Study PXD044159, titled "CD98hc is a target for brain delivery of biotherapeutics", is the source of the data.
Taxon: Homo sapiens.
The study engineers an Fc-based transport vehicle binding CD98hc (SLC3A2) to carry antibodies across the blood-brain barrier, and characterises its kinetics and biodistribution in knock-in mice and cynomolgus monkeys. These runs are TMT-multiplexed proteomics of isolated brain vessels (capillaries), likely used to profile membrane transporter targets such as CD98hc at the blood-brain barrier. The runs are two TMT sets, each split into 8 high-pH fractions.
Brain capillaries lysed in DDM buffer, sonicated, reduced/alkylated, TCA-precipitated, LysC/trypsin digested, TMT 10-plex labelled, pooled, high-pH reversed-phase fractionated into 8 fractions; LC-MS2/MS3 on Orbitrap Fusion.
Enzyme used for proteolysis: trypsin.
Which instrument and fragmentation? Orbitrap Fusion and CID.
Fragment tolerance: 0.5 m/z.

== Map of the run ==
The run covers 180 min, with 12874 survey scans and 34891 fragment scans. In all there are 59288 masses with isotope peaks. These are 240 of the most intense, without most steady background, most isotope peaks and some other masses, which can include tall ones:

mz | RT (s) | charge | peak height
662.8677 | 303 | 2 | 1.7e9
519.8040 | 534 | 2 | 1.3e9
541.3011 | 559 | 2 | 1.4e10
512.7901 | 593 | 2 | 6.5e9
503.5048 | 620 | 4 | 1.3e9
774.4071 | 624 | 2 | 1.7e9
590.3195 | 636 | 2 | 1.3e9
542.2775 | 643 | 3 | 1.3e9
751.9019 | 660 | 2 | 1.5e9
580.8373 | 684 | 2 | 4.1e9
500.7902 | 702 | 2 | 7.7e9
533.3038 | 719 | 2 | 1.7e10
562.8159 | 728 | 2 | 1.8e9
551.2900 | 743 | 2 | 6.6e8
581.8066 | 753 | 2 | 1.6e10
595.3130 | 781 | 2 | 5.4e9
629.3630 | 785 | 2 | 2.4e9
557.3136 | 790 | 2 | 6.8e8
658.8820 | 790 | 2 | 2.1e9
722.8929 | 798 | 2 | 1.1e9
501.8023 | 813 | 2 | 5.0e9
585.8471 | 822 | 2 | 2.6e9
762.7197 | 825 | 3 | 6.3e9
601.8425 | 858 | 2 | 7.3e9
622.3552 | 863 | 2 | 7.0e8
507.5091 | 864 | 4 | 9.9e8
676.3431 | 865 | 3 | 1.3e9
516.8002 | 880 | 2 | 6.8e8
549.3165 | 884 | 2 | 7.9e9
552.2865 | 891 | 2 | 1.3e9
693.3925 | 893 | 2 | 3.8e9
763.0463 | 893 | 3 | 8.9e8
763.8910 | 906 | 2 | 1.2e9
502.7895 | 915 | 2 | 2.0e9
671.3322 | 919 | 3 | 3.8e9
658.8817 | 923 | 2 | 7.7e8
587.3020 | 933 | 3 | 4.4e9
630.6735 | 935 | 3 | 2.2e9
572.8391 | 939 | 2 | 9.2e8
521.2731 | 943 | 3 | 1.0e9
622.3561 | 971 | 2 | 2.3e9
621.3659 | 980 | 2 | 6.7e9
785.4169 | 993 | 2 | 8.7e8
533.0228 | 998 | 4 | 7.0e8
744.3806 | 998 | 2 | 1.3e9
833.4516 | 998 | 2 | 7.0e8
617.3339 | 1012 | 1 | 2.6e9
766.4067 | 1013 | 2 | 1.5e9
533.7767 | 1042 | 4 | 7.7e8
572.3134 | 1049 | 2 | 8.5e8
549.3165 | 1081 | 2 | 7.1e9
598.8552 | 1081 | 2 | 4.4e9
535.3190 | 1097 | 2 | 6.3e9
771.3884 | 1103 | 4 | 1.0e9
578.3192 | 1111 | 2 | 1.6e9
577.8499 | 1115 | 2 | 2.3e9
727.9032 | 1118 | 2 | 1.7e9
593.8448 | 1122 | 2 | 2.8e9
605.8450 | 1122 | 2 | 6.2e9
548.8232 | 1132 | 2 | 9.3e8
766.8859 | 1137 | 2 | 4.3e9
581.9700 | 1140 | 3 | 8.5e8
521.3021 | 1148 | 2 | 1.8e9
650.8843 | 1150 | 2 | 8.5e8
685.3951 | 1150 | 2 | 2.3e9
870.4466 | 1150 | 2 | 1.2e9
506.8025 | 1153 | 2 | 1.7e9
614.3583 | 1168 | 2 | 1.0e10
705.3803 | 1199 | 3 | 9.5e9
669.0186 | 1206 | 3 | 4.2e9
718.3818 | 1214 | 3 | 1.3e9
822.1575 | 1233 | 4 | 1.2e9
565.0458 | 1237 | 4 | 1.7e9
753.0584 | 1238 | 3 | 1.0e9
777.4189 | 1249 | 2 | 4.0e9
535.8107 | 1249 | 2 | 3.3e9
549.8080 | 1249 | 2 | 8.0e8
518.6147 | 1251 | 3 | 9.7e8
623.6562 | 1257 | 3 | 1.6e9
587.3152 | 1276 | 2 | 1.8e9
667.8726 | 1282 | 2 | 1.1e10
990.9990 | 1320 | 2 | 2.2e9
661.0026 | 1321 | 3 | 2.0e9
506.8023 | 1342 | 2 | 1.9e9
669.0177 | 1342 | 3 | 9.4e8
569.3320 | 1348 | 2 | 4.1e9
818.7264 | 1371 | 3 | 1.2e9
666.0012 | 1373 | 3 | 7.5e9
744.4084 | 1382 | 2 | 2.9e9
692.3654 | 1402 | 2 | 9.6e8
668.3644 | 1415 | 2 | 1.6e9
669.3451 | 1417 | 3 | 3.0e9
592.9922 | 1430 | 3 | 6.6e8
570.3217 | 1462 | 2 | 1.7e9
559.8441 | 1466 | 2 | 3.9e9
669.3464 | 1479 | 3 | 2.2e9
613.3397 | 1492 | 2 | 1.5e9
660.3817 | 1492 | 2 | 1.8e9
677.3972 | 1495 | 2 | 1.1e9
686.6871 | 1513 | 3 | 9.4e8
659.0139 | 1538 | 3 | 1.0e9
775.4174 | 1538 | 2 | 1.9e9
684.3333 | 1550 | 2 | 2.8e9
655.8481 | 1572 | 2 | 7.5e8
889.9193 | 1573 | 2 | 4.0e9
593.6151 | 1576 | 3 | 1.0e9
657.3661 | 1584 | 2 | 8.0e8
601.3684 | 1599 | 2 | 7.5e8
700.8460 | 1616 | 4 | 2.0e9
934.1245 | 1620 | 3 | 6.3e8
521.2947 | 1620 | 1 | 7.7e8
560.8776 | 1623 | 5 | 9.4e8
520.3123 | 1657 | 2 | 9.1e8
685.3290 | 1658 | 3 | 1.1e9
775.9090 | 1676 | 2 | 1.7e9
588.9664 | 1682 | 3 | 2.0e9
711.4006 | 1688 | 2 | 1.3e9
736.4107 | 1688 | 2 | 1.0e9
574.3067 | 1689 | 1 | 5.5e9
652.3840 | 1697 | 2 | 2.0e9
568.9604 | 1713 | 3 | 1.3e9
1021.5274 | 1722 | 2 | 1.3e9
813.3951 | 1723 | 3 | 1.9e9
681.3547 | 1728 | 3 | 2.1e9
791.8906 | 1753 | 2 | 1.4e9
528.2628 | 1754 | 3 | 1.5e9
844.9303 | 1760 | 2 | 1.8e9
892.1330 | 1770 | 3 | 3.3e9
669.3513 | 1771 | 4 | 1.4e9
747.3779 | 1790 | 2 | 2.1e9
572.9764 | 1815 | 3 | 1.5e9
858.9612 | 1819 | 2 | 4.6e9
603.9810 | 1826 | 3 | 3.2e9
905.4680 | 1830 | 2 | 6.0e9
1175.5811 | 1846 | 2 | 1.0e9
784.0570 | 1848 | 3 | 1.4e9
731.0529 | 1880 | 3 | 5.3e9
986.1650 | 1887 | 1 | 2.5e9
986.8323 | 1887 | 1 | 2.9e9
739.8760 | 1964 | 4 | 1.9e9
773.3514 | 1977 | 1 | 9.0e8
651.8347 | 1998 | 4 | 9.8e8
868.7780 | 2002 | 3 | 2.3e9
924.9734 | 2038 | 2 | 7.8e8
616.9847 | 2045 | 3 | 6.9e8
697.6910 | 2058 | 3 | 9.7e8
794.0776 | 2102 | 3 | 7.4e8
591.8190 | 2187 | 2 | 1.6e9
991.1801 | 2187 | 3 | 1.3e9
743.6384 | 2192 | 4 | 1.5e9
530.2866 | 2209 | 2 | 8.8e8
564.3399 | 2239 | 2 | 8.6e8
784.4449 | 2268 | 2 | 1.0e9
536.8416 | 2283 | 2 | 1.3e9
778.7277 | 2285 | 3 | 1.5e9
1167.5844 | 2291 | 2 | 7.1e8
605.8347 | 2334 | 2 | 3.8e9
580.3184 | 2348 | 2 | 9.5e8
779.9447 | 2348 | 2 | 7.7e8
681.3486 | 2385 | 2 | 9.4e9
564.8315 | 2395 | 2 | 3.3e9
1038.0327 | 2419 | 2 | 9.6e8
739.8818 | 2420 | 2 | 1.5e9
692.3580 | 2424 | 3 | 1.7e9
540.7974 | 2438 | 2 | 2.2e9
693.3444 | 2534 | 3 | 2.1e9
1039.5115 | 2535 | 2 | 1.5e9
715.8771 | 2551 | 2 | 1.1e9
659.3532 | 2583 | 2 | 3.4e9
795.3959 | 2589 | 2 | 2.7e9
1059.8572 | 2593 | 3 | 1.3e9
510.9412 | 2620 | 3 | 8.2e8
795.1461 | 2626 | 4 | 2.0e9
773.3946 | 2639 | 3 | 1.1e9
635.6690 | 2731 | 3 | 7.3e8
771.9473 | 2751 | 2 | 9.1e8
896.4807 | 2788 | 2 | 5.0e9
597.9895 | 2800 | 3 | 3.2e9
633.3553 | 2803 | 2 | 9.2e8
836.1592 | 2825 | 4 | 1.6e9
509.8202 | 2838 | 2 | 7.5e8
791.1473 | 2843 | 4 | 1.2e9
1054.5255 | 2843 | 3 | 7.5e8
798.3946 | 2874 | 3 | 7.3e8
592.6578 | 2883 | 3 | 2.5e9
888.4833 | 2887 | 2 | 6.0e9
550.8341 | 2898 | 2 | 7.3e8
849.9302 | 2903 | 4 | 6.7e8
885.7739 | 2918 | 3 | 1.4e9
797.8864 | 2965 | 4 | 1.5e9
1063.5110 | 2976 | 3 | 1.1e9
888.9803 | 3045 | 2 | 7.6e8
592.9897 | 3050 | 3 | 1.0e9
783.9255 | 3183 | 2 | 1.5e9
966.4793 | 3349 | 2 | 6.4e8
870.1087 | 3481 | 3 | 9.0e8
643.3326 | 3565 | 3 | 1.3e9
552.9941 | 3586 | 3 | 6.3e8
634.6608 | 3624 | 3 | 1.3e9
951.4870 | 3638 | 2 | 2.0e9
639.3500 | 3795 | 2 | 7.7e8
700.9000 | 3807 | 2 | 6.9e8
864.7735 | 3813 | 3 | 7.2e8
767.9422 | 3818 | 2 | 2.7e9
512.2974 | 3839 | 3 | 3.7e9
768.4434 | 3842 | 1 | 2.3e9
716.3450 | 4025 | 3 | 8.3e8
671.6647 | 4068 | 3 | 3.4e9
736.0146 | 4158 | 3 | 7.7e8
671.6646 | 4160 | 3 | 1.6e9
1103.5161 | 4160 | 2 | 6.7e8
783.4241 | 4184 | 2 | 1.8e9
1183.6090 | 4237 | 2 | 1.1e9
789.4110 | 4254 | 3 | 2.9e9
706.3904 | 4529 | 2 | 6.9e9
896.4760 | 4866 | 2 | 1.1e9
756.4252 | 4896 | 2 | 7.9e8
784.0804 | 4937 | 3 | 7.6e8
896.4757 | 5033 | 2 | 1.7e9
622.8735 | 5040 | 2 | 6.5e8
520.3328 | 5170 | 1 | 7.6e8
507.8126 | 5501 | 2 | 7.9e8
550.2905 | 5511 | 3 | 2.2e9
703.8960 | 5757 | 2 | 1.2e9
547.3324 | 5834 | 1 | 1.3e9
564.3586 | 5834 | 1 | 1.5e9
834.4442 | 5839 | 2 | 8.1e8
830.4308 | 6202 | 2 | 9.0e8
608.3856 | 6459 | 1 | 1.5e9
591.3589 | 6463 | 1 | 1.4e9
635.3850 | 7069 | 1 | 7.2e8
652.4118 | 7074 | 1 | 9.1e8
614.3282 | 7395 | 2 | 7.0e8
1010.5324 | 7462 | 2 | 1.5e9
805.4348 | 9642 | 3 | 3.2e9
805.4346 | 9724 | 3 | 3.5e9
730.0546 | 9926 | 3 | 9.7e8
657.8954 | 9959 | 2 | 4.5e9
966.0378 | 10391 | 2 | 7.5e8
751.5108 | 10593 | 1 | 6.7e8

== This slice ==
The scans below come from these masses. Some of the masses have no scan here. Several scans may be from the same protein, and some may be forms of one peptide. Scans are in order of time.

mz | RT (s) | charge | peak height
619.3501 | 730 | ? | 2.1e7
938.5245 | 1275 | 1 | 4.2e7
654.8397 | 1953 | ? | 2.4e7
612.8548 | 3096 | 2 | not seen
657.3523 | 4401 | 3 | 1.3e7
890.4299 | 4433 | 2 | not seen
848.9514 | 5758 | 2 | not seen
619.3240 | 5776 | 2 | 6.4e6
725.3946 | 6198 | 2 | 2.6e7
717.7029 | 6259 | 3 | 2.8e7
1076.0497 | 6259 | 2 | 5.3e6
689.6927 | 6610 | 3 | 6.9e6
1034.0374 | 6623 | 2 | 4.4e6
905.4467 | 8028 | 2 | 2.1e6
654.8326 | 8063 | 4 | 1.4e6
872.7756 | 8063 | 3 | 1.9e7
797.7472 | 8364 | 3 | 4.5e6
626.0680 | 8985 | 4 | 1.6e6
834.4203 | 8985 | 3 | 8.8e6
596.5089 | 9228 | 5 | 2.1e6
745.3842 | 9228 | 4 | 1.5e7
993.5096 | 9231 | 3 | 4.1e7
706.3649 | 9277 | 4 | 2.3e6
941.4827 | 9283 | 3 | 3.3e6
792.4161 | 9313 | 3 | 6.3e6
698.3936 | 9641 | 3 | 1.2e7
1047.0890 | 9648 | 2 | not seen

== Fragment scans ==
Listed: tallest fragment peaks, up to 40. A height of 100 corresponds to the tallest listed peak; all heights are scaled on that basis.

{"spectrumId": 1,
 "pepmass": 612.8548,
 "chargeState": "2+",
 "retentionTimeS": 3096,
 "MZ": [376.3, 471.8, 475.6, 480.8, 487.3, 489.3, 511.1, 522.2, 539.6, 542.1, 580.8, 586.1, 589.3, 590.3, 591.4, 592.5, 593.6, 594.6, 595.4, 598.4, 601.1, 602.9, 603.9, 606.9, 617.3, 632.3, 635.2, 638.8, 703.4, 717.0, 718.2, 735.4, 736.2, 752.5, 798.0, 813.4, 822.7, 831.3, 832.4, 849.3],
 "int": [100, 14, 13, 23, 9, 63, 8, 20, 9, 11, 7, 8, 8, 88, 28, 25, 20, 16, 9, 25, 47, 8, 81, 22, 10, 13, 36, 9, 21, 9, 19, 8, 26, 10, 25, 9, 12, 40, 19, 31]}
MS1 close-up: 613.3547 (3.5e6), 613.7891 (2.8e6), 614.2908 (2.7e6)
Assigned peaks:
* 376.3 = y1+
* 480.8 = y6++
* 489.3 = y2+
* 522.2 = b4+
* 590.3 = y3+
* 591.4 = y3+ iso1
* 603.9 = parent-H2O++
* 617.3 = b5-H2O+
* 635.2 = b5+
* 703.4 = y4+
* 718.2 = b6-H2O+
* 736.2 = b6+
* 831.3 = b7-H2O+
* 832.4 = y5+
* 849.3 = b7+
Candidate sequences: {"YTQELTLK(+229.16)": 0.99}

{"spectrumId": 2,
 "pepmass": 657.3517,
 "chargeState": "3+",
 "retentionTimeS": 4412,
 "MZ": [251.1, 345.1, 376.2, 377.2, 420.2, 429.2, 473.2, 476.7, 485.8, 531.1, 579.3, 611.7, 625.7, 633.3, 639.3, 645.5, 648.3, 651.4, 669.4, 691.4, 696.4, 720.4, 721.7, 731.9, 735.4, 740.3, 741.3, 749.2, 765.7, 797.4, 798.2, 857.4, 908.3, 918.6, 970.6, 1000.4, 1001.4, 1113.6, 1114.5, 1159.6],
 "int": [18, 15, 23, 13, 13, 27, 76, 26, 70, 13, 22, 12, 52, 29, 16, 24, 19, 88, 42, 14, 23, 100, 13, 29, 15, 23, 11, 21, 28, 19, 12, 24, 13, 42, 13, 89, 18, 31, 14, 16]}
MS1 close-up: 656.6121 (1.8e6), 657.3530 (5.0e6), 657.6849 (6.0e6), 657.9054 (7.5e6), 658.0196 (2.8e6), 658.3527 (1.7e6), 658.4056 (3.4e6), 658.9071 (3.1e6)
Assigned peaks:
* 345.1 = b1+
* 376.2 = y1+
* 429.2 = y5++
* 473.2 = y2+
* 476.7 = y6-H2O++
* 485.8 = y6++
* 531.1 = b3+
* 625.7 = b9++
* 633.3 = y3+
* 651.4 = parent-H2O+++
* 669.4 = b10++
* 720.4 = y4+ or y10++
* 740.3 = b11-H2O++
* 749.2 = b11++
* 857.4 = y5+
* 970.6 = y6+
* 1000.4 = b7+
* 1001.4 = b7+ iso1
* 1113.6 = b8+
* 1114.5 = b8+ iso1
Candidate sequences: {"(+229.16)-DGEIQLDLHSC(+57.02)PK(+229.16)": 0.99}

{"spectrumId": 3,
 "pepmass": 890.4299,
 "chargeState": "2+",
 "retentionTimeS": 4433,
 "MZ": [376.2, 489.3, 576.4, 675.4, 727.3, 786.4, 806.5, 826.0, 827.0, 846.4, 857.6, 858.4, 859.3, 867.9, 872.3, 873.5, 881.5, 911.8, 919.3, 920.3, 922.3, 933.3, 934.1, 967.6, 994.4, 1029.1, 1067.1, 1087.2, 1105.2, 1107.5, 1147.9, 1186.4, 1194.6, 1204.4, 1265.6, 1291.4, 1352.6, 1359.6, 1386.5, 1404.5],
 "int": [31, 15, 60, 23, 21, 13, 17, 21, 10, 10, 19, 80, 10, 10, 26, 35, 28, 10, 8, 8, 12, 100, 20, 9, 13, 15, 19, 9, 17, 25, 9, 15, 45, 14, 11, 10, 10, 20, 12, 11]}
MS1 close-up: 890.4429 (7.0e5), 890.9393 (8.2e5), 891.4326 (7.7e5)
Assigned peaks:
* 376.2 = y1+
* 489.3 = y2+
* 576.4 = y3+
* 675.4 = y4+
* 727.3 = y12++
* 806.5 = y5+
* 881.5 = parent-H2O++
* 1107.5 = y8+
* 1186.4 = b11-H2O+
* 1194.6 = y9+
* 1204.4 = b11+
* 1265.6 = y10+
* 1291.4 = b12+
* 1352.6 = y11+
* 1386.5 = b13-H2O+
* 1404.5 = b13+
Candidate sequences: {"YYTSASGDEMVSLK(+229.16)": 0.90}

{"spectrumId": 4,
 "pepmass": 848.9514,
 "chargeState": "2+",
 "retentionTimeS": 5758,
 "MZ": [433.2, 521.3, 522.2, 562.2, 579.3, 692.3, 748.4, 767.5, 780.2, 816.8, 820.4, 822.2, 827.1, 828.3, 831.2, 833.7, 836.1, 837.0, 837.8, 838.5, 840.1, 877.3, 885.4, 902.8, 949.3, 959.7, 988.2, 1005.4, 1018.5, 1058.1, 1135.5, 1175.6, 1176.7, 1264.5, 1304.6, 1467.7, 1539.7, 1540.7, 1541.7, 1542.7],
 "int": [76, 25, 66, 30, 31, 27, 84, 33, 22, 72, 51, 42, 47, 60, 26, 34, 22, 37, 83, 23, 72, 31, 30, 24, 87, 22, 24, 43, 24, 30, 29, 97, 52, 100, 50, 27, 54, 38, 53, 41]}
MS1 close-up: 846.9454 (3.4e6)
Assigned peaks:
* 433.2 = y2+
* 522.2 = b2+
* 562.2 = y3+
* 579.3 = b3+
* 692.3 = b4+
* 748.4 = y4+
* 820.4 = b5+
* 840.1 = parent-H2O++
* 877.3 = y5+
* 949.3 = b6+
* 1005.4 = y6+
* 1135.5 = b7+
* 1175.6 = y8+
* 1176.7 = y8+ iso1
* 1264.5 = b8+
* 1304.6 = y9+
Candidate sequences: {"(+229.16)-YEGLQEWEGK(+229.16)": 0.99}

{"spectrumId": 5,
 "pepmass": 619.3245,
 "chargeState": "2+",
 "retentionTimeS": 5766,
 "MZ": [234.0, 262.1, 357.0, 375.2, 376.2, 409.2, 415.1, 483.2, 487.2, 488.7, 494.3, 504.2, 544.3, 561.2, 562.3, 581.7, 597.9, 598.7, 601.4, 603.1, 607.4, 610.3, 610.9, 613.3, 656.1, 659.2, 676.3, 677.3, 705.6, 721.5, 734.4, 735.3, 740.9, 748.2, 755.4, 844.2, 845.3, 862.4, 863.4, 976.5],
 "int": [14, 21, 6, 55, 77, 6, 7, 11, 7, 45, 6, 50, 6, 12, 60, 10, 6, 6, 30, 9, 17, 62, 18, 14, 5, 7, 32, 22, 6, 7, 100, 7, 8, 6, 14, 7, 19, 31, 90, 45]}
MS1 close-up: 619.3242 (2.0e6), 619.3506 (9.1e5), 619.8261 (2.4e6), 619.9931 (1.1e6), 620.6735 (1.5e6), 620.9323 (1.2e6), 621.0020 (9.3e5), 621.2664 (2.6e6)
Assigned peaks:
* 234.0 = a2+
* 262.1 = b2+
* 357.0 = b3-H2O+
* 375.2 = b3+
* 376.2 = y1+
* 487.2 = b4-NH3+
* 488.7 = y6++
* 504.2 = b4+
* 561.2 = b5+
* 562.3 = y2+
* 610.3 = parent-H2O++
* 659.2 = b6-NH3+
* 676.3 = b6+
* 677.3 = y3+
* 734.4 = y4+
* 735.3 = y4+ iso1
* 844.2 = b7-H2O+
* 845.3 = b7-NH3+
* 862.4 = b7+
* 863.4 = y5+
* 976.5 = y6+
Candidate sequences: {"NFLEGDWK(+229.16)": 0.99}

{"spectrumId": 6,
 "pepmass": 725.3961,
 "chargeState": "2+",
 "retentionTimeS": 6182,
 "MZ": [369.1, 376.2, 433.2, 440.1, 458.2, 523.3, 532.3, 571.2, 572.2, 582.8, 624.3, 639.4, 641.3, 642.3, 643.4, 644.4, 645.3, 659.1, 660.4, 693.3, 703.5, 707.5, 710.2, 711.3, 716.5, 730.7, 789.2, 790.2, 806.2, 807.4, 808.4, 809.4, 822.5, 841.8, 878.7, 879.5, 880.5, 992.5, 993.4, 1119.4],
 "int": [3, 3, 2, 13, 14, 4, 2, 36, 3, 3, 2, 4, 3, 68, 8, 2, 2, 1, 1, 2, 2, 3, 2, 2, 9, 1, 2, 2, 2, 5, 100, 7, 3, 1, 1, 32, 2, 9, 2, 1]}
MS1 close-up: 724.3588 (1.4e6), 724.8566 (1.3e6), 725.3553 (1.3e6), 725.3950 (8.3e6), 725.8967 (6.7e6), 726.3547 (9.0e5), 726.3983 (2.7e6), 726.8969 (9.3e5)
Assigned peaks: none made
Candidate sequences: no confident match

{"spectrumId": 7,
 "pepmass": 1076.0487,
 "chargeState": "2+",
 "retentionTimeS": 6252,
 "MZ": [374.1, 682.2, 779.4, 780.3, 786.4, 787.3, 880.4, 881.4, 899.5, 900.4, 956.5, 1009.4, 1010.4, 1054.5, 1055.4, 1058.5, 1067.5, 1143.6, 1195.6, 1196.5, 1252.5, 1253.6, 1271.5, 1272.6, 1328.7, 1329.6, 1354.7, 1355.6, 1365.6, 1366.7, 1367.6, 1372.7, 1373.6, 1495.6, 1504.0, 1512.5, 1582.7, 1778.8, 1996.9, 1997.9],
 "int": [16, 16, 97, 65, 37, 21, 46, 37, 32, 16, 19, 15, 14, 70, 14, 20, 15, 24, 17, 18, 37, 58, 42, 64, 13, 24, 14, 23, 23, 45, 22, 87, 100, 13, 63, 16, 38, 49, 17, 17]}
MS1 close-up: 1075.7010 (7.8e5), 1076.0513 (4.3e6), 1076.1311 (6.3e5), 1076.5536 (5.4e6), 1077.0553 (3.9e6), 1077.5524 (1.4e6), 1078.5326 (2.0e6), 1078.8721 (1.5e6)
Assigned peaks:
* 374.1 = b2+
* 682.2 = y6+
* 779.4 = y7+
* 786.4 = b6+
* 787.3 = b6+ iso1
* 880.4 = y8+
* 899.5 = b7+
* 900.4 = b7+ iso1
* 956.5 = b8+
* 1009.4 = y9+
* 1195.6 = y10+
* 1252.5 = y11+
* 1253.6 = b10-H2O+
* 1271.5 = b10+
* 1354.7 = b11-H2O+
* 1355.6 = b11-NH3+
* 1365.6 = y12+
* 1372.7 = b11+
Candidate sequences: {"(+229.16)-GSPVSEIGWETPPPESPR": 0.90}

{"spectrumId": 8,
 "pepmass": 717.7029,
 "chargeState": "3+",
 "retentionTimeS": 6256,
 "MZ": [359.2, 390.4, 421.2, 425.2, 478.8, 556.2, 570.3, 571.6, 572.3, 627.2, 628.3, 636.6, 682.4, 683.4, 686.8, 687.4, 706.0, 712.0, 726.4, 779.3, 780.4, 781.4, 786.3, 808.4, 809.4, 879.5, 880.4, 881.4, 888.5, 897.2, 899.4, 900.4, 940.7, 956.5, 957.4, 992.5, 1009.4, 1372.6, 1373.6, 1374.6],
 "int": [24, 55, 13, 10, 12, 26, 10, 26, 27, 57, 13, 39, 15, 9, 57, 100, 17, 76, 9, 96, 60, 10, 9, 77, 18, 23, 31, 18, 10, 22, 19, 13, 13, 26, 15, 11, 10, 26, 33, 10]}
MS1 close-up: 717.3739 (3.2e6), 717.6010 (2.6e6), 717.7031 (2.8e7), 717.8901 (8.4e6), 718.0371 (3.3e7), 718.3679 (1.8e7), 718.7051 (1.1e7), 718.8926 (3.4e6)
Same neutral mass as scan 7, in a different charge state and at about the same time. Shared peaks include scan 7's b6+, b7+, b8+, b11+, y6+, y7+, y8+ and y9+.
Assigned peaks:
* 359.2 = y3+
* 390.4 = y7++
* 478.8 = b8++
* 570.3 = b4+
* 572.3 = b9++
* 627.2 = y11++ or b10-H2O++
* 636.6 = b10++
* 682.4 = y6+
* 686.8 = b11++
* 712.0 = parent-H2O+++
* 726.4 = b12-H2O++
* 779.3 = y7+
* 780.4 = y7+ iso1
* 786.3 = b6+
* 880.4 = y8+
* 897.2 = b15++
* 899.4 = b7+
* 900.4 = b7+ iso1
* 940.7 = b16++
* 956.5 = b8+
* 957.4 = b8+ iso1
* 1009.4 = y9+
* 1372.6 = b11+
Candidate sequences: {"(+229.16)-GSPVSEIGWETPPPESPR": 0.99}

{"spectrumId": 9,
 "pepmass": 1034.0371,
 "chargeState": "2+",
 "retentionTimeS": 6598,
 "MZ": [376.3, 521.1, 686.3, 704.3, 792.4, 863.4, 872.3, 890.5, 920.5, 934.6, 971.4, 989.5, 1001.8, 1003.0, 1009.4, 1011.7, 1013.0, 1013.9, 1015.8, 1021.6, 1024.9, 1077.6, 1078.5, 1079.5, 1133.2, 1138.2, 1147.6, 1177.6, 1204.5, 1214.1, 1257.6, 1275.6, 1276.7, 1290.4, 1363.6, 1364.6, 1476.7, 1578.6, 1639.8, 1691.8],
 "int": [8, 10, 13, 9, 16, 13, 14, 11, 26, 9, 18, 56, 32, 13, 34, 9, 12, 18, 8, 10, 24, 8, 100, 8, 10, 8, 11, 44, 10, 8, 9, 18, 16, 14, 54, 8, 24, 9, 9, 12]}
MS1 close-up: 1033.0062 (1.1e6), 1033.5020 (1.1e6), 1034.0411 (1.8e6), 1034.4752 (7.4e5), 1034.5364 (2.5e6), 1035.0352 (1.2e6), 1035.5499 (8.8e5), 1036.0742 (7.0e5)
Assigned peaks:
* 376.3 = y1+
* 686.3 = b7-H2O+
* 704.3 = b7+
* 792.4 = y5+
* 863.4 = y6+
* 872.3 = b8-H2O+
* 890.5 = b8+
* 920.5 = y7+
* 971.4 = b9-H2O+
* 989.5 = b9+
* 1021.6 = y8+
* 1024.9 = parent-H2O++
* 1078.5 = y9+
* 1079.5 = y9+ iso1
* 1147.6 = b11+
* 1177.6 = y10+
* 1204.5 = b12+
* 1257.6 = b13-H2O+
* 1275.6 = b13+
* 1276.7 = b13+ iso1
* 1363.6 = y11+
* 1364.6 = y11+ iso1
* 1476.7 = y12+
* 1639.8 = y13+
* 1691.8 = b17+
Candidate sequences: {"TPSAAYLWVGTGASEAEK(+229.16)": 0.99}

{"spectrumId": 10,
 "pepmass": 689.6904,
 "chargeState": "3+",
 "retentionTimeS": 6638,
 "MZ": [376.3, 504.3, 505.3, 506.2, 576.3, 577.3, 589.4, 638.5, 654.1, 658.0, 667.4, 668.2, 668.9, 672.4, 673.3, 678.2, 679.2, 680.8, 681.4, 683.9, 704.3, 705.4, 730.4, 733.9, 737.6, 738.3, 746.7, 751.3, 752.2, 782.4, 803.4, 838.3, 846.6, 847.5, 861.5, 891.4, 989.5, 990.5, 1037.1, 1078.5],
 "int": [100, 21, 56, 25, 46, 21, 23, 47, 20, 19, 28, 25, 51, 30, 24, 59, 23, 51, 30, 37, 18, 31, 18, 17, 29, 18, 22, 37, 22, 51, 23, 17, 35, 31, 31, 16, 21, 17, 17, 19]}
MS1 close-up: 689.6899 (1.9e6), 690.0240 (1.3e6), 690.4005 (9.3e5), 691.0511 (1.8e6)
Same neutral mass as scan 9, at another charge. The peaks in common include that scan's b7+, b9+, y1+ and y9+.
Assigned peaks:
* 376.3 = y1+
* 505.3 = y2+
* 506.2 = y2+ iso1
* 576.3 = y3+
* 577.3 = y3+ iso1
* 589.4 = y10++
* 638.5 = b13++
* 683.9 = parent-H2O+++
* 704.3 = b7+
* 705.4 = y4+
* 737.6 = b15-H2O++
* 746.7 = b15++
* 846.6 = b17++
* 891.4 = y15++
* 989.5 = b9+
* 990.5 = b9+ iso1
* 1078.5 = y9+
Candidate sequences: {"TPSAAYLWVGTGASEAEK(+229.16)": 0.90}

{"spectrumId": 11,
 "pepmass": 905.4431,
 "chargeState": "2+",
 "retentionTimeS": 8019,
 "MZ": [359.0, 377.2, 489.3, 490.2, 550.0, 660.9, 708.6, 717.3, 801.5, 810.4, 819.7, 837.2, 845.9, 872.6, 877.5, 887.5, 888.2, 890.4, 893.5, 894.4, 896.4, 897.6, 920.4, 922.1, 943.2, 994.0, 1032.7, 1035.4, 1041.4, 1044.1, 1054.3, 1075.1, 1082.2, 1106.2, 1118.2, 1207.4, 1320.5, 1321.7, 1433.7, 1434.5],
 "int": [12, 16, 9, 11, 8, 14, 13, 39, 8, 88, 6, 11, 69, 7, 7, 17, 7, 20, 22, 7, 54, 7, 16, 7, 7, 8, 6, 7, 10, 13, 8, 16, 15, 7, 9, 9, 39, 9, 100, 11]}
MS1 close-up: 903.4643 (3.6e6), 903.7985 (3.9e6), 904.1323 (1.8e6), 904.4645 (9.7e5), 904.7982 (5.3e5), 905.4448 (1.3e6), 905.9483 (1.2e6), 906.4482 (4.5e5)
Assigned peaks: none made
Candidate sequences: not identified

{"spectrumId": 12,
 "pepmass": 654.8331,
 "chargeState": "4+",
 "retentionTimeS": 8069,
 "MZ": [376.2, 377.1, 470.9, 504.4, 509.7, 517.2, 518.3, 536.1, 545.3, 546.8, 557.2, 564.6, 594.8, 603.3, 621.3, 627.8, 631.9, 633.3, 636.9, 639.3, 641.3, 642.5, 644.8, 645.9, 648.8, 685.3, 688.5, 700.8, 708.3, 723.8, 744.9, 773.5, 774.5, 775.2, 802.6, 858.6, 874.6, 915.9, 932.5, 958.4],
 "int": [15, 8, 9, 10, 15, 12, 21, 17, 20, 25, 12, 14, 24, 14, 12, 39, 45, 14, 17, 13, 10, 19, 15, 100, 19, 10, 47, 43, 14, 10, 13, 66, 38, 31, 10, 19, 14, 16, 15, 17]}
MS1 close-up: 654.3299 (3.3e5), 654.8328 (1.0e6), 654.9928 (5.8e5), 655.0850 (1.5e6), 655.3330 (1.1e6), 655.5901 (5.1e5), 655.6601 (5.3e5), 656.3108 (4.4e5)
Assigned peaks:
* 517.2 = y4+
* 557.2 = b3+
* 644.8 = y11++ or y18+++
* 685.3 = b4+
* 688.5 = y12++
* 744.9 = y13++
* 773.5 = y14++
* 858.6 = y16++
* 915.9 = y17++
* 958.4 = b7+ or b16++
Candidate sequences: {"(+229.16)-DPDQTDGLGLSYLSSHIANVER": 0.99}

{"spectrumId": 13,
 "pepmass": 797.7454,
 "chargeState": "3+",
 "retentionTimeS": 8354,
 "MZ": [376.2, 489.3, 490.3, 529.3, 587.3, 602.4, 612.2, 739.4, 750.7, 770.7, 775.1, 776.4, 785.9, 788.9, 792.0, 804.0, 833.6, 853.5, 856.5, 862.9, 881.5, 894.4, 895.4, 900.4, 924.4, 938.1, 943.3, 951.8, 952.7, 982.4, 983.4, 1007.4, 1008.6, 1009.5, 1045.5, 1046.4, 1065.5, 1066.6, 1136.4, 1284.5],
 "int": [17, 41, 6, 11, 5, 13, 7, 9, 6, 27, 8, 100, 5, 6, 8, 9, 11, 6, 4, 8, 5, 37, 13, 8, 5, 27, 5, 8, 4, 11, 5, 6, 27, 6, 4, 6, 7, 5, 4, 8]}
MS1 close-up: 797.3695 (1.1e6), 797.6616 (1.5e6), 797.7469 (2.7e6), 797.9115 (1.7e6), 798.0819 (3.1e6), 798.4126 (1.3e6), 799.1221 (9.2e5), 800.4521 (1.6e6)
Assigned peaks:
* 376.2 = y1+
* 489.3 = y2+
* 490.3 = y2+ iso1
* 602.4 = y3+
* 739.4 = y4+
* 853.5 = y5+
* 856.5 = y13-H2O++
* 924.4 = y6+
* 951.8 = b15++
* 1007.4 = b7+
* 1008.6 = b16++
* 1136.4 = b8+
Candidate sequences: {"(+229.16)-DGM(+15.99)LDDDEFALANHLIK(+229.16)": 0.99}

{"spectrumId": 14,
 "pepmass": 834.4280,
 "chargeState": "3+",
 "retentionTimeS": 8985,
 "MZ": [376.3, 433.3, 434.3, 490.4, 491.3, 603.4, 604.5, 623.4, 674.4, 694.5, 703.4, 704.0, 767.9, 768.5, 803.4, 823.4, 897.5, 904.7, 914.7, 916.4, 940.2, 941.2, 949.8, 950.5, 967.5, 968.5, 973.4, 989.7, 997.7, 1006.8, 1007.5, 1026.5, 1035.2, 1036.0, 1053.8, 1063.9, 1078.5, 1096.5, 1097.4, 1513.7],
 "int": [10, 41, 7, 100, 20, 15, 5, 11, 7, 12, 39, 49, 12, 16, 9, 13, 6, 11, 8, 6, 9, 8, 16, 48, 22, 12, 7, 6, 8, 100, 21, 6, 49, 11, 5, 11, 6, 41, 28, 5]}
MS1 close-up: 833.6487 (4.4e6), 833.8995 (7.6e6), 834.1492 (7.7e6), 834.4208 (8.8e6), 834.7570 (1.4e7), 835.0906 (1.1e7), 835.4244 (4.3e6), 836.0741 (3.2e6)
Assigned peaks:
* 376.3 = y1+
* 433.3 = y2+
* 434.3 = y2+ iso1
* 490.4 = y3+
* 491.3 = y3+ iso1
* 603.4 = y4+
* 604.5 = y4+ iso1
* 623.4 = b6+
* 674.4 = y5+
* 694.5 = b7+ or y11-H2O++
* 703.4 = y11++
* 767.9 = y12++
* 803.4 = y6+
* 823.4 = b8+
* 904.7 = y15++
* 914.7 = b17++
* 940.2 = y16++
* 949.8 = b18++
* 967.5 = b10+
* 968.5 = b10+ iso1
* 997.7 = b19-H2O++
* 1006.8 = b19++
* 1035.2 = b20++
* 1053.8 = y18++
* 1063.9 = b21++
* 1078.5 = b11-H2O+
* 1096.5 = b11+
* 1097.4 = b11+ iso1
Candidate sequences: {"AQPVQVAEGSEPDGFWEALGGK(+229.16)": 0.90}

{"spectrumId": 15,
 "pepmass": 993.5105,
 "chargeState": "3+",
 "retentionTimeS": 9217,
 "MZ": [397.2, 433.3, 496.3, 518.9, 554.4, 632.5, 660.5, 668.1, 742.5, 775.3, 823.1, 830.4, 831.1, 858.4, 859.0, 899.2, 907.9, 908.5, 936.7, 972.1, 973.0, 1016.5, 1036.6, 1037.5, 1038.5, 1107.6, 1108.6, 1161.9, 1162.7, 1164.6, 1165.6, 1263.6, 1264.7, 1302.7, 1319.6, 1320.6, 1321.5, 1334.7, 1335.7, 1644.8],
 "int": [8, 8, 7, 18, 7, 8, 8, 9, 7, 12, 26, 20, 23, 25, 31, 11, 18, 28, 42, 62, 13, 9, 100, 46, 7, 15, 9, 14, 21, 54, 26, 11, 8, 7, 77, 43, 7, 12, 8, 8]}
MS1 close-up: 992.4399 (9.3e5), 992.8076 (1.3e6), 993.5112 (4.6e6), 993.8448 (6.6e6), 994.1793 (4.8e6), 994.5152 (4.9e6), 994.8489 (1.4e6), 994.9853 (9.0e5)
Assigned peaks:
* 433.3 = y2+
* 496.3 = b3-H2O+
* 518.9 = y7++
* 554.4 = y8++
* 632.5 = y10++
* 660.5 = b10++
* 668.1 = y11++
* 742.5 = b5+
* 823.1 = b13++
* 830.4 = y14++
* 858.4 = b14++
* 899.2 = b15-H2O++
* 907.9 = b15++
* 936.7 = b16++
* 972.1 = b17++
* 1036.6 = y7+
* 1037.5 = y7+ iso1
* 1107.6 = y8+
* 1108.6 = y8+ iso1
* 1164.6 = y9+
* 1165.6 = y9+ iso1
* 1263.6 = y10+
* 1264.7 = y10+ iso1
* 1319.6 = b10+
* 1320.6 = b10+ iso1
* 1334.7 = y11+
* 1335.7 = y11+ iso1
* 1644.8 = b13+
Candidate sequences: {"(+229.16)-NIGDINQDGYPDIAVGAPYDDLGK(+229.16)": 0.90}

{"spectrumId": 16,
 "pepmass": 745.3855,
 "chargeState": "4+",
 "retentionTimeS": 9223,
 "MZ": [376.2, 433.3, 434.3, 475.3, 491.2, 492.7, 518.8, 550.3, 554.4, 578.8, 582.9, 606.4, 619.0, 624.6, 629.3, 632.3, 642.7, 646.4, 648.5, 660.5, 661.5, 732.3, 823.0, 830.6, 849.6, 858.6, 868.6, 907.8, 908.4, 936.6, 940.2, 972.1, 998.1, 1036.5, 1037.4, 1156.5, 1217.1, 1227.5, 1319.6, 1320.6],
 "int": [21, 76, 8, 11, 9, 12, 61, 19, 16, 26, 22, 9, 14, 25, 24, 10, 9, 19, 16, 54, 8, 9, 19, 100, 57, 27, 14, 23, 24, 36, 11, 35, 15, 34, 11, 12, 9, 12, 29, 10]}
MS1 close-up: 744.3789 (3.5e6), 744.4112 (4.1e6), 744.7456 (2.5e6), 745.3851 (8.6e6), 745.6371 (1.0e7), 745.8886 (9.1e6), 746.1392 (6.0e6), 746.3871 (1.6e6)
The same neutral mass as scan 15, at another charge and at about the same time. The peaks in common include that scan's b16++, b17++, y2+, y7+, y7++, y8++, y10++ and y14++.
Assigned peaks:
* 376.2 = y1+
* 433.3 = y2+
* 434.3 = y2+ iso1
* 518.8 = y7++
* 550.3 = b8++
* 554.4 = y8++
* 578.8 = b9++
* 582.9 = y9++
* 629.3 = b4+
* 632.3 = y10++
* 660.5 = b10++
* 823.0 = b13++
* 830.6 = y14++
* 849.6 = b14-H2O++
* 858.6 = b14++
* 908.4 = b15++
* 936.6 = b16++
* 972.1 = b17++
* 998.1 = y17++
* 1036.5 = y7+
* 1037.4 = y7+ iso1
* 1156.5 = b9+
* 1217.1 = b21++
* 1319.6 = b10+
* 1320.6 = b10+ iso1
Candidate sequences: {"(+229.16)-NIGDINQDGYPDIAVGAPYDDLGK(+229.16)": 0.99}

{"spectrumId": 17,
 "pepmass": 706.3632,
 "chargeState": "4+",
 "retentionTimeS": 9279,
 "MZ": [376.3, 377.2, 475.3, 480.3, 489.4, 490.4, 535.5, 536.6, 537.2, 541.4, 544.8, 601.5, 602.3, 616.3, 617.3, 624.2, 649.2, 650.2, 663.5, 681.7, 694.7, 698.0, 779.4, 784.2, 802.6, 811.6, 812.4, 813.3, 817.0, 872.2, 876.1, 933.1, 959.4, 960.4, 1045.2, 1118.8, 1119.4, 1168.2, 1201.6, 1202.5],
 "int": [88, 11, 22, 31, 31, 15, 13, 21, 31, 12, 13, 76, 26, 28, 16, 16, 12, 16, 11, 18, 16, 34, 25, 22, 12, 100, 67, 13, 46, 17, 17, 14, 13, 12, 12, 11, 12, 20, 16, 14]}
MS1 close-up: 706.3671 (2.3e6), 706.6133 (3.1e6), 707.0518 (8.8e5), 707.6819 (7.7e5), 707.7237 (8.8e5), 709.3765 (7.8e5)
Assigned peaks:
* 376.3 = y1+
* 377.2 = y1+ iso1
* 480.3 = b8++
* 489.4 = y2+
* 537.2 = b9++
* 601.5 = b10++
* 650.2 = b11++
* 802.6 = y11-H2O++
* 811.6 = y11++
* 812.4 = b7+
* 813.3 = b7+ iso1
* 876.1 = y12++
* 959.4 = b8+
* 1201.6 = b10+
* 1202.5 = b10+ iso1
Candidate sequences: {"HGLEVIYM(+15.99)IEPIDEYC(+57.02)VQQLK(+229.16)": 0.99}

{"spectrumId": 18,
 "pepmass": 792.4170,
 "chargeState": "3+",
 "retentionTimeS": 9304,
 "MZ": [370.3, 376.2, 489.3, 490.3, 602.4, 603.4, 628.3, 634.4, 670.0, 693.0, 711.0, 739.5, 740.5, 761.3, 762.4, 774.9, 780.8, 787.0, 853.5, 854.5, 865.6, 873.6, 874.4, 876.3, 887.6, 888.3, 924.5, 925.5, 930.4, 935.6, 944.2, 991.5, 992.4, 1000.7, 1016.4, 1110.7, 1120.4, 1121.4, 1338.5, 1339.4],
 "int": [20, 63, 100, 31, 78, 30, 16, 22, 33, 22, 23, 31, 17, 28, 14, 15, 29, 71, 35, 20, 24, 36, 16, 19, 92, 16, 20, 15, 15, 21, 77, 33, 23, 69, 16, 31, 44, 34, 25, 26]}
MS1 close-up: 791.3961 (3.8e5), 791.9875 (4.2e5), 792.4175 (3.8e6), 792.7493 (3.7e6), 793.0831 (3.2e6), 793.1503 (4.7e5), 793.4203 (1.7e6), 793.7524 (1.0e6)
Relative to scan 13, the neutral mass is about 15.99 Da lighter. Shared peaks include scan 13's y1+, y2+, y3+, y4+, y5+ and y6+. Shifted by that mass, divided by the ion's charge: scan 13's b7+ to 991.5, b8+ to 1120.4, b15++ to 944.2, b16++ to 1000.7.
Assigned peaks:
* 370.3 = y4++ or y8+++
* 376.2 = y1+
* 489.3 = y2+
* 490.3 = y2+ iso1
* 602.4 = y3+
* 603.4 = y3+ iso1
* 628.3 = y9++ or b4-H2O+
* 634.4 = b9++
* 670.0 = b10++
* 693.0 = y10++
* 739.5 = y4+
* 740.5 = y4+ iso1
* 761.3 = b5+
* 762.4 = b5+ iso1
* 853.5 = y5+
* 854.5 = y5+ iso1
* 865.6 = y13++
* 876.3 = b6+
* 887.6 = b14++
* 924.5 = y6+
* 925.5 = y6+ iso1
* 944.2 = b15++
* 991.5 = b7+
* 992.4 = b7+ iso1
* 1000.7 = b16++
* 1016.4 = y16++
* 1120.4 = b8+
* 1121.4 = b8+ iso1
* 1338.5 = b10+
* 1339.4 = b10+ iso1
Candidate sequences: {"(+229.16)-DGMLDDDEFALANHLIK(+229.16)": 0.99}

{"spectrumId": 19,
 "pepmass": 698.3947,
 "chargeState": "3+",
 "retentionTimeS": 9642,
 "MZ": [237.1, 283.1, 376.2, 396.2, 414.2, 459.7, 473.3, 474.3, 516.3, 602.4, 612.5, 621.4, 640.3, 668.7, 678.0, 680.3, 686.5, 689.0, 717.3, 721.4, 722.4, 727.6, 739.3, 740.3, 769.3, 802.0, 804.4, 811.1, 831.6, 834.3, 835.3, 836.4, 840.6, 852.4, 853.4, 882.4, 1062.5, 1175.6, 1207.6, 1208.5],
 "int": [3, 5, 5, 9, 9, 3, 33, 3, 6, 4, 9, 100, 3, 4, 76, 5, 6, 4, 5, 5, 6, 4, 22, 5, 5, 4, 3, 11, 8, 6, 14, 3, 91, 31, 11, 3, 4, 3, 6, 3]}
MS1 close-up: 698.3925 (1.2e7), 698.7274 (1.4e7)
Assigned peaks:
* 237.1 = y2++
* 283.1 = b3-H2O+
* 376.2 = y1+
* 396.2 = b4-H2O+
* 414.2 = b4+
* 459.7 = y6++
* 473.3 = y2+
* 474.3 = y2+ iso1
* 516.3 = y7++
* 602.4 = y3+
* 612.5 = y9-H2O++
* 621.4 = y9++
* 640.3 = b6+
* 678.0 = y10++
* 689.0 = b13++
* 717.3 = y4+
* 721.4 = b7-H2O+
* 722.4 = b7-NH3+
* 727.6 = y11++
* 739.3 = b7+
* 740.3 = b7+ iso1
* 802.0 = b15-H2O++
* 804.4 = y5+
* 811.1 = b15++
* 831.6 = y13-H2O++
* 834.3 = b8-H2O+
* 835.3 = b8-NH3+
* 836.4 = b8-NH3+ iso1
* 840.6 = y13++
* 852.4 = b8+
* 853.4 = b8+ iso1
* 1062.5 = b10+
* 1175.6 = b11+
Candidate sequences: {"VNSLPEVLPILNSDEPK(+229.16)": 0.99}

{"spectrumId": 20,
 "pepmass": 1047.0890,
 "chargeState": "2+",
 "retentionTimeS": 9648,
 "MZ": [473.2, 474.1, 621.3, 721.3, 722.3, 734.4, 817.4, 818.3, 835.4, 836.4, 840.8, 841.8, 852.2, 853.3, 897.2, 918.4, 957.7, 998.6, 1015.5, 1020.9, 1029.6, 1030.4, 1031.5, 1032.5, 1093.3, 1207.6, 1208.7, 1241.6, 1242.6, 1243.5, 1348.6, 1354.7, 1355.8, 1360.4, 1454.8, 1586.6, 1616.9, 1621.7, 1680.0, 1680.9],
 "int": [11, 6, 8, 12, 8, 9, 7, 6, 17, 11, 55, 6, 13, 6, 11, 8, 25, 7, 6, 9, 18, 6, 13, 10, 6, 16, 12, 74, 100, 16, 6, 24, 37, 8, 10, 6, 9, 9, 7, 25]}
Same neutral mass as scan 19, at another charge and at about the same time. The peaks in common include that scan's y2+, y9++ and y13++.
Assigned peaks:
* 473.2 = y2+
* 621.3 = y9++
* 721.3 = b7-H2O+
* 835.4 = b8-NH3+
* 836.4 = b8-NH3+ iso1
* 840.8 = y13++
* 897.2 = y14++
* 918.4 = y6+
* 1031.5 = y7+
* 1032.5 = y7+ iso1
* 1241.6 = y9+
* 1354.7 = y10+
* 1680.0 = y13+
Candidate sequences: {"VNSLPEVLPILNSDEPK(+229.16)": 0.90}

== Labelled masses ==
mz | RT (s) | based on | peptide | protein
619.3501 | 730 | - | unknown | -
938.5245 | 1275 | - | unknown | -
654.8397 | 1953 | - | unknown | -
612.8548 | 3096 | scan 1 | YTQELTLK(+229.16) | ITGA6
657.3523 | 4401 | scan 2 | (+229.16)-DGEIQLDLHSC(+57.02)PK(+229.16) | SNTB1
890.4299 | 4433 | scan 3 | YYTSASGDEMVSLK(+229.16) | HSP90AA1
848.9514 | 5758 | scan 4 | (+229.16)-YEGLQEWEGK(+229.16) | APOB
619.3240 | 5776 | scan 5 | NFLEGDWK(+229.16) | SH3GLB2
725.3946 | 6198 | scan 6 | unknown | -
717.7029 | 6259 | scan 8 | (+229.16)-GSPVSEIGWETPPPESPR | SNTB1
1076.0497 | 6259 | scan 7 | (+229.16)-GSPVSEIGWETPPPESPR | SNTB1
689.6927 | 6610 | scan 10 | TPSAAYLWVGTGASEAEK(+229.16) | GSN
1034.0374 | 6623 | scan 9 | TPSAAYLWVGTGASEAEK(+229.16) | GSN
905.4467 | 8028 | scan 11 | unknown | -
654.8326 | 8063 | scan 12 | (+229.16)-DPDQTDGLGLSYLSSHIANVER | GSN
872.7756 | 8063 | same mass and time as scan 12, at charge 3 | (+229.16)-DPDQTDGLGLSYLSSHIANVER | GSN
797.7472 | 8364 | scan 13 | (+229.16)-DGM(+15.99)LDDDEFALANHLIK(+229.16) | EHD3
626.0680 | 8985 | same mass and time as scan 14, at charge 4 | AQPVQVAEGSEPDGFWEALGGK(+229.16) | GSN
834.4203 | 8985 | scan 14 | AQPVQVAEGSEPDGFWEALGGK(+229.16) | GSN
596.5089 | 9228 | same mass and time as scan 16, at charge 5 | (+229.16)-NIGDINQDGYPDIAVGAPYDDLGK(+229.16) | ITGA6
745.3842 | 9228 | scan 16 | (+229.16)-NIGDINQDGYPDIAVGAPYDDLGK(+229.16) | ITGA6
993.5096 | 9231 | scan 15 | (+229.16)-NIGDINQDGYPDIAVGAPYDDLGK(+229.16) | ITGA6
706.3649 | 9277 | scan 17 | HGLEVIYM(+15.99)IEPIDEYC(+57.02)VQQLK(+229.16) | HSP90AA1
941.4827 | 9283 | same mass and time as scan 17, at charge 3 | HGLEVIYM(+15.99)IEPIDEYC(+57.02)VQQLK(+229.16) | HSP90AA1
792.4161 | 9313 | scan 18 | (+229.16)-DGMLDDDEFALANHLIK(+229.16) | EHD3
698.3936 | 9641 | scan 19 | VNSLPEVLPILNSDEPK(+229.16) | ITGA6
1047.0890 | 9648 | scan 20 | VNSLPEVLPILNSDEPK(+229.16) | ITGA6

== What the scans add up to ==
- Scans 1, 15, 16, 19 and 20: 3 peptides of Integrin alpha-6 (ITGA6, P23229). These scans cover residues 422-445, 587-594 and 636-652 of its 1130 residues.
- Scans 2, 7 and 8: 2 peptides of Beta-1-syntrophin (SNTB1, Q13884). These scans cover residues 204-221 and 505-517 of its 538 residues.
- Scans 3 and 17: 2 peptides of Heat shock protein HSP 90-alpha (HSP90AA1, P07900). These scans cover residues 465-478 and 514-534 of its 732 residues.
- Scans 9, 10, 12 and 14: 3 peptides of Gelsolin (GSN, P06396). These scans cover residues 398-419, 598-615 and 627-648 of its 782 residues.